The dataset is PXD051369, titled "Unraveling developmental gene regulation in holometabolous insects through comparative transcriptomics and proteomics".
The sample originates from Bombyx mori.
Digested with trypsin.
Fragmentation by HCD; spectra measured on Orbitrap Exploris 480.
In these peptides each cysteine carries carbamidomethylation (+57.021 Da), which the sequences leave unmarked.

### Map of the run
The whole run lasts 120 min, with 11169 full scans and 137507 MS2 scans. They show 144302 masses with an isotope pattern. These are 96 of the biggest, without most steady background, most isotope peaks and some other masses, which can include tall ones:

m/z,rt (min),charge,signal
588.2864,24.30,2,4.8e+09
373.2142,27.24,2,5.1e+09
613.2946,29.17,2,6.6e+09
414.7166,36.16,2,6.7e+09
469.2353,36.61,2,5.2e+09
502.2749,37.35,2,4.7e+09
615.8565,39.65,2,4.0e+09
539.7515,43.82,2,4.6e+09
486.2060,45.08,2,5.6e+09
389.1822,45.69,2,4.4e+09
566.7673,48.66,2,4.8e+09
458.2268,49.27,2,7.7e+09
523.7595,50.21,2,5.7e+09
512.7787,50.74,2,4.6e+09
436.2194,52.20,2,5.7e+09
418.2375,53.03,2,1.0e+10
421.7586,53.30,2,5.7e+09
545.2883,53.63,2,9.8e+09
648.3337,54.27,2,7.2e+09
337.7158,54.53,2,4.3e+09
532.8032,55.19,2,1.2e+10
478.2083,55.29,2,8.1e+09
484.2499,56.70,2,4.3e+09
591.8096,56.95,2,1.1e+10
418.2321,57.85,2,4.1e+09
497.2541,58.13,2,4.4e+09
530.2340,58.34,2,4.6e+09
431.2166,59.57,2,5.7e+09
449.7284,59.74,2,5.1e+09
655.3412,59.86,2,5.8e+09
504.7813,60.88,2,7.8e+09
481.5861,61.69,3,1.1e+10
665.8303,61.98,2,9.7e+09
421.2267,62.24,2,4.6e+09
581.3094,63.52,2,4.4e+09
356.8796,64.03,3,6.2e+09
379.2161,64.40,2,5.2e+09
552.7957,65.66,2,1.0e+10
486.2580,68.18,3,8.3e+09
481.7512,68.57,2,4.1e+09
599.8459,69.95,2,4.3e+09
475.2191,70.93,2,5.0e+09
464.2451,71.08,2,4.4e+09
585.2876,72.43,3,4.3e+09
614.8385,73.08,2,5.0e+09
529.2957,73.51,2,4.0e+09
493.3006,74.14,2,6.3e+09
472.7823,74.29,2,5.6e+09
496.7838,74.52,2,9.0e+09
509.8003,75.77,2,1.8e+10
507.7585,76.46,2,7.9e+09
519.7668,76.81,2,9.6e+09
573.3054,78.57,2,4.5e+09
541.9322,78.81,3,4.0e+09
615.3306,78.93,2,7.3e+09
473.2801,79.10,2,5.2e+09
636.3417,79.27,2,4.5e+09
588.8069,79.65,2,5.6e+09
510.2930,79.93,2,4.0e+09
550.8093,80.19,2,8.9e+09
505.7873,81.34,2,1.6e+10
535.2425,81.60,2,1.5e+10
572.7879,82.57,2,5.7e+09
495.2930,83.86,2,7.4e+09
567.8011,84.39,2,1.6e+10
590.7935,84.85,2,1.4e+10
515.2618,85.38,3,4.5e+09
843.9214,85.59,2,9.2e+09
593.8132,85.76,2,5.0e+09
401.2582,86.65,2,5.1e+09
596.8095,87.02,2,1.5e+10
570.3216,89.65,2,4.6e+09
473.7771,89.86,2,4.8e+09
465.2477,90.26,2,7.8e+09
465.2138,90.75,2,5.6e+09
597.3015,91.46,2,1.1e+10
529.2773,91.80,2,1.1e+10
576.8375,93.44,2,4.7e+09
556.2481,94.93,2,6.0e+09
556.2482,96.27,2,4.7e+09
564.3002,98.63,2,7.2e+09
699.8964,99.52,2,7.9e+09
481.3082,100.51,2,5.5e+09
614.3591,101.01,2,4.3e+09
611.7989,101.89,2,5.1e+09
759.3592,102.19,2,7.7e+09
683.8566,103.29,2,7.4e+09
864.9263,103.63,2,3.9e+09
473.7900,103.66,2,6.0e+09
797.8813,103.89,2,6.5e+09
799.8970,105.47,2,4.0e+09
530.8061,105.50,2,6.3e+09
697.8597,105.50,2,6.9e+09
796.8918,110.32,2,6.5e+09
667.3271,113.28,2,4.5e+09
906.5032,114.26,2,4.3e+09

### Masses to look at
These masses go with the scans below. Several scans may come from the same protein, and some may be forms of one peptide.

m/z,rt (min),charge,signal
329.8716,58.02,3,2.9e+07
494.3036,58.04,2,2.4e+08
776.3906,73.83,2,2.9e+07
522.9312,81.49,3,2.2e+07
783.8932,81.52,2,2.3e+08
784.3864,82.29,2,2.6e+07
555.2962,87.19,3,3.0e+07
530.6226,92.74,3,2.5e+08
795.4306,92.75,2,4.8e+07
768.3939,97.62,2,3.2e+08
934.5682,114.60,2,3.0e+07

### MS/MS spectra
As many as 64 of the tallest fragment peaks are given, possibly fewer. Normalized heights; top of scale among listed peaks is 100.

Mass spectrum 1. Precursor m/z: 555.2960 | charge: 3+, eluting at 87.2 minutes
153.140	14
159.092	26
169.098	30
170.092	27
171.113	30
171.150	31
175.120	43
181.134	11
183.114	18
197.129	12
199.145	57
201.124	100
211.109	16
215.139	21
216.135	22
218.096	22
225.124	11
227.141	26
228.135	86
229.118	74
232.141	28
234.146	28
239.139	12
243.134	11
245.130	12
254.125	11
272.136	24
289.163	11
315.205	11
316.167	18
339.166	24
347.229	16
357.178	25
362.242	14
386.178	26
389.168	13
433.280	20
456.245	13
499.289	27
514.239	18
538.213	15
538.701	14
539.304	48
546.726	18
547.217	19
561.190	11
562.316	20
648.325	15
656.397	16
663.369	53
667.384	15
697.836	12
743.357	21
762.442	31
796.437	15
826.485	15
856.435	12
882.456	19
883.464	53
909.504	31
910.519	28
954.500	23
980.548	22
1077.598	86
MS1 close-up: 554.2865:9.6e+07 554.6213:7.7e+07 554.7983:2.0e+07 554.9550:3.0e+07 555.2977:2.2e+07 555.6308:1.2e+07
Peak labels: 362.242 -> y3, 433.280 -> y4, 562.316 -> y5, 663.369 -> y6, 762.442 -> y7, 909.504 -> y8, 980.548 -> y9, 1077.598 -> y10, 539.304 -> y10^2, 229.118 -> b2, 456.245 -> b4, 211.109 -> b2-18, 201.124 -> a2, 316.167 -> int(PAF), 339.166 -> int(EIN-18), 357.178 -> int(EIN), 389.168 -> int(TEAS)
Top hit: VEINMPAFVTEASKK
Assignment confidence: near certain
From: N-acetylneuraminate lyase (A0A8R2AJ50)

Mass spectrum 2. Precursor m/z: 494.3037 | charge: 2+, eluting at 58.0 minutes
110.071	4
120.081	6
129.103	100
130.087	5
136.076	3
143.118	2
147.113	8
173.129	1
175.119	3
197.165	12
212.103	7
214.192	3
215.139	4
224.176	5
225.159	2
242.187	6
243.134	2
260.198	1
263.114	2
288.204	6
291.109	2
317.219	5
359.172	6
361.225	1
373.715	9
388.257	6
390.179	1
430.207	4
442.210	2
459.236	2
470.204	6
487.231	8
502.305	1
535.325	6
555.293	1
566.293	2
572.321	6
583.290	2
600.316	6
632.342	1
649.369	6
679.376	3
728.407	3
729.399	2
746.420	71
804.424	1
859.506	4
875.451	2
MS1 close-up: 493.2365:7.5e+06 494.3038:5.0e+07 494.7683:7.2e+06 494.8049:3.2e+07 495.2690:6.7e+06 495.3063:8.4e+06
Peak labels: 147.113 -> y1, 260.198 -> y2, 317.219 -> y3, 388.257 -> y4, 535.325 -> y5, 649.369 -> y6, 746.420 -> y7, 373.715 -> y7^2, 859.506 -> y8, 242.187 -> b2, 728.407 -> b7, 129.103 -> y1-18, 130.087 -> y1-17, 632.342 -> y6-17, 729.399 -> y7-17, 224.176 -> b2-18, 225.159 -> b2-17, 214.192 -> a2, 212.103 -> int(PN), 359.172 -> int(PNF), 390.179 -> int(NFAG), 430.207 -> int(PNFA), 487.231 -> int(PNFAG), 600.316 -> int(PNFAGI), 120.081 -> imm. F
Top hit: KIPNFAGIK
Assignment confidence: near certain
From: N-acetylneuraminate lyase (A0A8R2AJ50)

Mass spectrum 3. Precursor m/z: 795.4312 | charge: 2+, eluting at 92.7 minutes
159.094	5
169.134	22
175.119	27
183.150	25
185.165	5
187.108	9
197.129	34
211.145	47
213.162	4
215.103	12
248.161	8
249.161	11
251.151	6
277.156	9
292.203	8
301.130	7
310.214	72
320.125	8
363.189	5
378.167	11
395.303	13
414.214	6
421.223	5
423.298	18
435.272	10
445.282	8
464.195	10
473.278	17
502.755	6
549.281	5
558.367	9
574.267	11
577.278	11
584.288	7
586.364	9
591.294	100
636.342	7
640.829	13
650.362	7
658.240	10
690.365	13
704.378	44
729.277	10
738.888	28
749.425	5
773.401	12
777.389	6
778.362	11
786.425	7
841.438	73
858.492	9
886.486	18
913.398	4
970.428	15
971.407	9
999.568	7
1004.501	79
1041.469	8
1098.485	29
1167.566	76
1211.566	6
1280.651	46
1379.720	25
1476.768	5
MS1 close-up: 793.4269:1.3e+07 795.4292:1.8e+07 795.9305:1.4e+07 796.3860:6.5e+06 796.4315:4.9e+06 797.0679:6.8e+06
Peak labels: 175.119 -> y1, 591.294 -> y5, 704.378 -> y6, 841.438 -> y7, 421.223 -> y7^2, 1004.501 -> y8, 502.755 -> y8^2, 1167.566 -> y9, 584.288 -> y9^2, 1280.651 -> y10, 640.829 -> y10^2, 1379.720 -> y11, 690.365 -> y11^2, 1476.768 -> y12, 738.888 -> y12^2, 211.145 -> b2, 310.214 -> b3, 423.298 -> b4, 586.364 -> b5, 749.425 -> b6, 886.486 -> b7, 999.568 -> b8, 574.267 -> y5-17, 292.203 -> b3-18, 183.150 -> a2, 395.303 -> a4, 558.367 -> a5, 858.492 -> a7, 786.425 -> p-18^2, 169.134 -> int(PV-28), 185.165 -> int(VL-28), 197.129 -> int(PV), 213.162 -> int(VL), 249.161 -> int(LY-28), 251.151 -> int(HI), 277.156 -> int(LY), 301.130 -> int(YH), 414.214 -> int(YHI), 464.195 -> int(YYH), 473.278 -> int(PVLY), 577.278 -> int(LYYH), 636.342 -> int(PVLYY), 773.401 -> int(PVLYYH)
Top hit: LPVLYYHIPSMTR
Assignment confidence: near certain
From: N-acetylneuraminate lyase (A0A8R2AJ50)

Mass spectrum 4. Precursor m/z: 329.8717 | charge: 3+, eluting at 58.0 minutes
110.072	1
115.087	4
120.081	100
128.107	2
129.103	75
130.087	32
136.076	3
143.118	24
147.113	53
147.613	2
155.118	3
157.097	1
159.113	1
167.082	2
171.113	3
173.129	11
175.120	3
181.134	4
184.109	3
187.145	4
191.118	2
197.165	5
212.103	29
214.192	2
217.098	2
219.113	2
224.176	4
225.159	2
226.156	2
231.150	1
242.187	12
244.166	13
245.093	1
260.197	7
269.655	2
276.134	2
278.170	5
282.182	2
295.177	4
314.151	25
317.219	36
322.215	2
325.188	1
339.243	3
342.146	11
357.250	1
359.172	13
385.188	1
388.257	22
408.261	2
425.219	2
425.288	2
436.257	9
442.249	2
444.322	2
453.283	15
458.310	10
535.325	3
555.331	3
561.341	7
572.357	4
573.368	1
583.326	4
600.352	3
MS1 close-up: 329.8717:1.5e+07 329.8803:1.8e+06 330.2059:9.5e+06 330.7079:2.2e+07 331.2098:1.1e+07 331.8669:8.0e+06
Same neutral mass as scan 2, at another charge and at about the same time. Recurring here: that scan's b2, y1, y2, y3, y4 and y5.
Peak labels: 147.113 -> y1, 260.197 -> y2, 317.219 -> y3, 159.113 -> y3^2, 388.257 -> y4, 535.325 -> y5, 325.188 -> y6^2, 242.187 -> b2, 339.243 -> b3, 453.283 -> b4, 600.352 -> b5, 129.103 -> y1-18, 130.087 -> y1-17, 224.176 -> b2-18, 225.159 -> b2-17, 322.215 -> b3-17, 436.257 -> b4-17, 583.326 -> b5-17, 214.192 -> a2, 425.288 -> a4, 572.357 -> a5, 143.118 -> int(GI-28), 171.113 -> int(GI), 184.109 -> int(PN-28), 191.118 -> int(FA-28), 212.103 -> int(PN), 219.113 -> int(FA), 276.134 -> int(FAG), 359.172 -> int(PNF), 120.081 -> imm. F
Top hit: KIPNFAGIK
Assignment confidence: near certain
From: N-acetylneuraminate lyase (A0A8R2AJ50)

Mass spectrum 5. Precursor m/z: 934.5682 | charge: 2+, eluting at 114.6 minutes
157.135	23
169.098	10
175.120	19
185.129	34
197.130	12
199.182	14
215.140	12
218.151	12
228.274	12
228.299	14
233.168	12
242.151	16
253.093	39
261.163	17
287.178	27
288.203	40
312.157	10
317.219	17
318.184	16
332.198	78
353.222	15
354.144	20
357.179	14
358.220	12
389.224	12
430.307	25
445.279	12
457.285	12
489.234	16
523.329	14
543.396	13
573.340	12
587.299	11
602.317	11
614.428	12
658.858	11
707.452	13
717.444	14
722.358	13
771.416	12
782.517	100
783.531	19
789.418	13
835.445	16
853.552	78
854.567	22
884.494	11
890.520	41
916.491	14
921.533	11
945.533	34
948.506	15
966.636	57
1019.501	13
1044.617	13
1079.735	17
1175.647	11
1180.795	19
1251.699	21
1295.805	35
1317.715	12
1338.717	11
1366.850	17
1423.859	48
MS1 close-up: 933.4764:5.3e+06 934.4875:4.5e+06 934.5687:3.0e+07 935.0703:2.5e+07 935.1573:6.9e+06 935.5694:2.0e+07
Peak labels: 317.219 -> y3, 430.307 -> y4, 543.396 -> y5, 614.428 -> y6, 782.517 -> y8, 853.552 -> y9, 966.636 -> y10, 1079.735 -> y11, 1295.805 -> y13, 1366.850 -> y14, 1423.859 -> y15, 185.129 -> b2, 332.198 -> b3, 445.279 -> b4, 573.340 -> b6, 789.418 -> b8, 771.416 -> b8-18, 884.494 -> b9-18, 157.135 -> a2, 169.098 -> int(AP), 197.130 -> int(TL-18), 215.140 -> int(TL), 233.168 -> int(LF-28), 242.151 -> int(LGA), 261.163 -> int(LF), 318.184 -> int(FLG), 353.222 -> int(LAPA), 357.179 -> int(LGAD), 523.329 -> int(PAALLG)
Top hit: ALFLGADTLLAPAALLGIK
Assignment confidence: near certain
From: N-acetylneuraminate lyase (A0A8R2AJ50)

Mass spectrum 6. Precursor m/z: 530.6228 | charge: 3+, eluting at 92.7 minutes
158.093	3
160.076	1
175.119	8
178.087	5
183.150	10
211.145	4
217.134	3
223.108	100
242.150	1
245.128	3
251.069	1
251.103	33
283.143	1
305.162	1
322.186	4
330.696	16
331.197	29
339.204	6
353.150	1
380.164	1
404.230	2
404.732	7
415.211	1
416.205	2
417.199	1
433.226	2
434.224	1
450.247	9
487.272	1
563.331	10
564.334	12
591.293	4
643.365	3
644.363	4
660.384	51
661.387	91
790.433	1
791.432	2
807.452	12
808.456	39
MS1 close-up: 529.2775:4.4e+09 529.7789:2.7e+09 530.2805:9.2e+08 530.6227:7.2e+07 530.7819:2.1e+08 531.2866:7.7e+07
The same neutral mass as scan 3, in a different charge state and at about the same time. Shared peaks include scan 3's b2, y1 and y5.
Peak labels: 175.119 -> y1, 591.293 -> y5, 211.145 -> b2, 158.093 -> y1-17, 183.150 -> a2
Top hit: LPVLYYHIPSMTR
Assignment confidence: very likely
From: N-acetylneuraminate lyase (A0A8R2AJ50)
Likely co-fragmented peptide: SYFPIQFR/2 at m/z 529.28, with 251.103 -> b2, 322.186 -> y2, 450.247 -> y3, 563.331 -> y4, 660.384 -> y5, 807.452 -> y6

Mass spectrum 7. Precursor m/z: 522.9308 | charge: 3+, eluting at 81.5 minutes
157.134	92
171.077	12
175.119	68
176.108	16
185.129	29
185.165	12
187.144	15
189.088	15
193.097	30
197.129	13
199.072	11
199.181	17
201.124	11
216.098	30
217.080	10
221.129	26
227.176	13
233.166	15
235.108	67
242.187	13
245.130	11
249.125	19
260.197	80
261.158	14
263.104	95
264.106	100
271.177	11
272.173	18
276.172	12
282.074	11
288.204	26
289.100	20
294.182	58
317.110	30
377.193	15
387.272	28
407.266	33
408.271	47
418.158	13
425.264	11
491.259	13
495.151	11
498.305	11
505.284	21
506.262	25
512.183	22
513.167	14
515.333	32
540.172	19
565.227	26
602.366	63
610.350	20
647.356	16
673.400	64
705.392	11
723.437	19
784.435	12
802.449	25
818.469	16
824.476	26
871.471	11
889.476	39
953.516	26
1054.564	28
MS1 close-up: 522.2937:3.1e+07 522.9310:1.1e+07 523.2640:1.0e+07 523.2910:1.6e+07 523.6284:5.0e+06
Peak labels: 175.119 -> y1, 288.204 -> y2, 387.272 -> y3, 515.333 -> y4, 602.366 -> y5, 673.400 -> y6, 802.449 -> y7, 889.476 -> y8, 249.125 -> b2, 565.227 -> b5, 271.177 -> y2-17, 498.305 -> y4-17, 784.435 -> y7-18, 871.471 -> y8-18, 221.129 -> a2, 317.110 -> int(SND), 418.158 -> int(TSND)
Top hit: FTSNDLSEASQVLR
Assignment confidence: near certain
From: N-acetylneuraminate lyase (A0A8R2AJ50)
Likely co-fragmented peptide: ALAGSLTETLNAHLR/3 at m/z 522.96, with 185.129 -> b2, 425.264 -> y3, 824.476 -> y7, 953.516 -> y8, 1054.564 -> y9

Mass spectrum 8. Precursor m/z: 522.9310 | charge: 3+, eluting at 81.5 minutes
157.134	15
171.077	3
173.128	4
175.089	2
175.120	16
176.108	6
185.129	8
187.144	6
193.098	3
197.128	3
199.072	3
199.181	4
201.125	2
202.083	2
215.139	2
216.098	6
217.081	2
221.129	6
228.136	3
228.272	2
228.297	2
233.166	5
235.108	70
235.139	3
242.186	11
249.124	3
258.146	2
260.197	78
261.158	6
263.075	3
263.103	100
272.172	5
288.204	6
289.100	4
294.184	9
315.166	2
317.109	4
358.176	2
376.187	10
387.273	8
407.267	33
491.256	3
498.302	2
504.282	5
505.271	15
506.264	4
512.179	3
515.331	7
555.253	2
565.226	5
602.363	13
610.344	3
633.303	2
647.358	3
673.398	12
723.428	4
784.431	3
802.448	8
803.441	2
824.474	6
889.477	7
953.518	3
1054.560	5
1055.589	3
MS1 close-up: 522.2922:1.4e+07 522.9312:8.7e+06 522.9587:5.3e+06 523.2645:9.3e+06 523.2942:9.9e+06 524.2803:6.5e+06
The same precursor as scan 7 and at about the same time. Recurring here: scan 7's y1, y2, y3, y4, y5, y6, y7 and y8.
Peak labels: 175.120 -> y1, 288.204 -> y2, 387.273 -> y3, 515.331 -> y4, 602.363 -> y5, 673.398 -> y6, 802.448 -> y7, 889.477 -> y8, 249.124 -> b2, 565.226 -> b5, 498.302 -> y4-17, 784.431 -> y7-18, 221.129 -> a2
Top hit: FTSNDLSEASQVLR
Assignment confidence: near certain
From: N-acetylneuraminate lyase (A0A8R2AJ50)
Likely co-fragmented peptide: ALAGSLTETLNAHLR/3 at m/z 522.96, with 185.129 -> b2, 610.344 -> y5, 723.428 -> y6, 824.474 -> y7, 953.518 -> y8

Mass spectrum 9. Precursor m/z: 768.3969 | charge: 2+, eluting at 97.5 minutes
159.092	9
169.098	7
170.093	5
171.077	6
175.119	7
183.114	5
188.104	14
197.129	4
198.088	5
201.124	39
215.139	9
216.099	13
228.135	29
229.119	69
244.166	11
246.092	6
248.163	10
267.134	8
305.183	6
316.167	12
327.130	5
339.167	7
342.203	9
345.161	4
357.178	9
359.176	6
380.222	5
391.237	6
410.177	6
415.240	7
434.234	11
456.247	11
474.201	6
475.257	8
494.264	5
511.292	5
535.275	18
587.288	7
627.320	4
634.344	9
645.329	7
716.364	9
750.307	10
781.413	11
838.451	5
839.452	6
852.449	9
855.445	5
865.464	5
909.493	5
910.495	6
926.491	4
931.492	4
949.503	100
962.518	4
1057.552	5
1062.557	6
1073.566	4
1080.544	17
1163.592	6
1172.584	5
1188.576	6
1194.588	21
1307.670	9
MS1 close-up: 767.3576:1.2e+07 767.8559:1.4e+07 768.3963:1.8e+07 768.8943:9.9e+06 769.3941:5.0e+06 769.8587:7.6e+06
Against scan 1, this peptide measures about 128.09 Da lighter. Shared peaks include that scan's b2 and b4. Moved by the same mass: that scan's y6 to 535.275 (y5 here), y7 to 634.344 (y6 here), y8 to 781.413 (y7 here), y9 to 852.449 (y8 here), y10 to 949.503 (y9 here).
Peak labels: 305.183 -> y3, 535.275 -> y5, 634.344 -> y6, 781.413 -> y7, 852.449 -> y8, 949.503 -> y9, 475.257 -> y9^2, 1080.544 -> y10, 1194.588 -> y11, 1307.670 -> y12, 229.119 -> b2, 342.203 -> b3, 456.247 -> b4, 587.288 -> b5, 931.492 -> y9-18, 645.329 -> y12-18^2, 201.124 -> a2, 169.098 -> int(PA), 228.135 -> int(IN), 246.092 -> int(NM), 316.167 -> int(PAF), 339.167 -> int(EIN-18), 357.178 -> int(EIN), 359.176 -> int(INM)
Top hit: VEINMPAFVTEASK
Assignment confidence: near certain
From: N-acetylneuraminate lyase (A0A8R2AJ50)

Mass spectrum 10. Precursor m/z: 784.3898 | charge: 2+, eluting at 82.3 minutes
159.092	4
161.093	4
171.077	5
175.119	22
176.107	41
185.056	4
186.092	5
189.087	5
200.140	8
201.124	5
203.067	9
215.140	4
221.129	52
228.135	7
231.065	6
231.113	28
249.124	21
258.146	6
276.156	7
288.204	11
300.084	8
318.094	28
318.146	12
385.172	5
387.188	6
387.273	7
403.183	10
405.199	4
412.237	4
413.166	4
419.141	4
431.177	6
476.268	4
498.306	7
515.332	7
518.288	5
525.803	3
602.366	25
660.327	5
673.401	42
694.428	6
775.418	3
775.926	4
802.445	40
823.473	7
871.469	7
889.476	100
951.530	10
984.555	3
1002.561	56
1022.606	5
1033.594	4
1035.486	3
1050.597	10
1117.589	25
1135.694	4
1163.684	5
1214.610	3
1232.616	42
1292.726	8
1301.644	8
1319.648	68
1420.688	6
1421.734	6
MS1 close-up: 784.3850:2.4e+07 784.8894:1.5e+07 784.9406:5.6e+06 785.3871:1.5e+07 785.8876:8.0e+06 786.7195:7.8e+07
Against scan 8, the neutral mass is about 0.99 Da heavier. Recurring here: scan 8's y1, y2, y3, y4, y5, y6, y7 and y8.
Peak labels: 175.119 -> y1, 288.204 -> y2, 387.273 -> y3, 515.332 -> y4, 602.366 -> y5, 673.401 -> y6, 802.445 -> y7, 889.476 -> y8, 1002.561 -> y9, 1117.589 -> y10, 1232.616 -> y11, 1319.648 -> y12, 660.327 -> y12^2, 1420.688 -> y13, 249.124 -> b2, 498.306 -> y4-17, 871.469 -> y8-18, 984.555 -> y9-18, 1214.610 -> y11-18, 1301.644 -> y12-18, 231.113 -> b2-18, 318.146 -> b3-18, 221.129 -> a2, 161.093 -> int(TS-28), 171.077 -> int(TS-18), 185.056 -> int(SN[Deamidated]-18), 189.087 -> int(TS), 200.140 -> int(QV-28), 201.124 -> int(LS), 203.067 -> int(SN[Deamidated]), 228.135 -> int(QV), 300.084 -> int(SN[Deamidated]D-18), 318.094 -> int(SN[Deamidated]D), 419.141 -> int(TSN[Deamidated]D), 431.177 -> int(SN[Deamidated]DL)
Top hit: FTSN[Deamidated]DLSEASQVLR
Assignment confidence: very likely
From: N-acetylneuraminate lyase (A0A8R2AJ50)

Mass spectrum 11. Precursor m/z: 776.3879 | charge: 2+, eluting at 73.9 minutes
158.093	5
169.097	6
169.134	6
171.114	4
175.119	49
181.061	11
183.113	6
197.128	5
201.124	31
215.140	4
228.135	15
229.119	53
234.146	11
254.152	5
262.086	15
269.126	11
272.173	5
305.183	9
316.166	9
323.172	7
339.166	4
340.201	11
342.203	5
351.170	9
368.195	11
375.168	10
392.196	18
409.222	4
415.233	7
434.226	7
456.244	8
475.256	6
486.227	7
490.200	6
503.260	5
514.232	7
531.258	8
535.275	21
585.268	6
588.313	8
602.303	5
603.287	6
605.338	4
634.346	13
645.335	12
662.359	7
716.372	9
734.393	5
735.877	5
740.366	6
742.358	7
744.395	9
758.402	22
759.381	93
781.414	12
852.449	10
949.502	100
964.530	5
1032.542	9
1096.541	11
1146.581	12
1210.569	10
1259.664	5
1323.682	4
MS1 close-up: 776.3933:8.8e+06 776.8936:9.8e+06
Compared with scan 9, this peptide measures about 15.98 Da heavier. The peaks in common include that scan's b4, y3, y5, y6, y7, y8, y9 and y9^2. Moved by the same mass: scan 9's y10 to 1096.541, y11 to 1210.569.
Peak labels: 234.146 -> y2, 305.183 -> y3, 434.226 -> y4, 535.275 -> y5, 634.346 -> y6, 781.414 -> y7, 852.449 -> y8, 949.502 -> y9, 475.256 -> y9^2, 1096.541 -> y10, 1210.569 -> y11, 1323.682 -> y12, 229.119 -> b2, 342.203 -> b3, 456.244 -> b4, 603.287 -> b5, 1032.542 -> y10-64, 1146.581 -> y11-64, 1259.664 -> y12-64, 585.268 -> b5-18, 201.124 -> a2, 744.395 -> p-64^2, 316.166 -> int(PAF), 415.233 -> int(PAFV)
Top hit: VEINM[Oxidation]PAFVTEASK
Assignment confidence: near certain
From: N-acetylneuraminate lyase (A0A8R2AJ50)

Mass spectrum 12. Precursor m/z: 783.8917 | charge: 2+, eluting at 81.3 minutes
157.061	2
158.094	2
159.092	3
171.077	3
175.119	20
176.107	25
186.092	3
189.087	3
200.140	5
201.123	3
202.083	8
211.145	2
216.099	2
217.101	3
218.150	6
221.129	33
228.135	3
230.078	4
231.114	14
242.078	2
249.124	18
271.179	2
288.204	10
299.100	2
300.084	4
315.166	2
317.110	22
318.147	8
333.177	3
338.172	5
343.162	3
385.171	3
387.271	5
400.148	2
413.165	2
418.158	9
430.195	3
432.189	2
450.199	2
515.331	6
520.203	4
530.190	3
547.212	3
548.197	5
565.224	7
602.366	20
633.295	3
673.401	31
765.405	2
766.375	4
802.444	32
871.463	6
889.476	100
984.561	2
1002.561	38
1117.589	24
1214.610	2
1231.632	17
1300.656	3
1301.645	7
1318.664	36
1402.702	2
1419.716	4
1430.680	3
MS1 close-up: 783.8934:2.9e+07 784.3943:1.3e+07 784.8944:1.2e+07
Same neutral mass as scan 7, at another charge and at about the same time. Shared peaks include scan 7's y1, y2, y3, y4, y5, y6, y7 and y8.
Peak labels: 175.119 -> y1, 288.204 -> y2, 387.271 -> y3, 515.331 -> y4, 602.366 -> y5, 673.401 -> y6, 802.444 -> y7, 889.476 -> y8, 1002.561 -> y9, 1117.589 -> y10, 1231.632 -> y11, 1318.664 -> y12, 1419.716 -> y13, 249.124 -> b2, 450.199 -> b4, 565.224 -> b5, 158.094 -> y1-17, 271.179 -> y2-17, 871.463 -> y8-18, 1214.610 -> y11-17, 1300.656 -> y12-18, 1301.645 -> y12-17, 231.114 -> b2-18, 318.147 -> b3-18, 432.189 -> b4-18, 547.212 -> b5-18, 548.197 -> b5-17, 221.129 -> a2, 171.077 -> int(TS-18), 189.087 -> int(TS), 200.140 -> int(QV-28), 201.123 -> int(LS), 202.083 -> int(SN), 216.099 -> int(SQ), 228.135 -> int(QV), 230.078 -> int(ND), 299.100 -> int(SND-18), 315.166 -> int(SQV), 317.110 -> int(SND), 343.162 -> int(NDL), 418.158 -> int(TSND), 430.195 -> int(SNDL)
Top hit: FTSNDLSEASQVLR
Assignment confidence: near certain
From: N-acetylneuraminate lyase (A0A8R2AJ50)

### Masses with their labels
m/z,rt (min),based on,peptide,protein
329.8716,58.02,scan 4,KIPNFAGIK,N-acetylneuraminate lyase (A0A8R2AJ50)
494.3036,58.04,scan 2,KIPNFAGIK,N-acetylneuraminate lyase (A0A8R2AJ50)
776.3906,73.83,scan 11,VEINM[Oxidation]PAFVTEASK,N-acetylneuraminate lyase (A0A8R2AJ50)
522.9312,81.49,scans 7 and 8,FTSNDLSEASQVLR,N-acetylneuraminate lyase (A0A8R2AJ50)
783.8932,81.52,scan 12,FTSNDLSEASQVLR,N-acetylneuraminate lyase (A0A8R2AJ50)
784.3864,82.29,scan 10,FTSN[Deamidated]DLSEASQVLR,N-acetylneuraminate lyase (A0A8R2AJ50)
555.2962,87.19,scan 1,VEINMPAFVTEASKK,N-acetylneuraminate lyase (A0A8R2AJ50)
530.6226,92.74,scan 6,LPVLYYHIPSMTR,N-acetylneuraminate lyase (A0A8R2AJ50)
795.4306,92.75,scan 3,LPVLYYHIPSMTR,N-acetylneuraminate lyase (A0A8R2AJ50)
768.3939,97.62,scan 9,VEINMPAFVTEASK,N-acetylneuraminate lyase (A0A8R2AJ50)
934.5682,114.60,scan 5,ALFLGADTLLAPAALLGIK,N-acetylneuraminate lyase (A0A8R2AJ50)

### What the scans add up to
- Scans 1, 2, 3, 4, 5, 6, 7, 8, 9, 10, 11 and 12: 6 peptides of N-acetylneuraminate lyase (A0A8R2AJ50). These scans cover residues 135-184 and 191-209 of its 302 residues.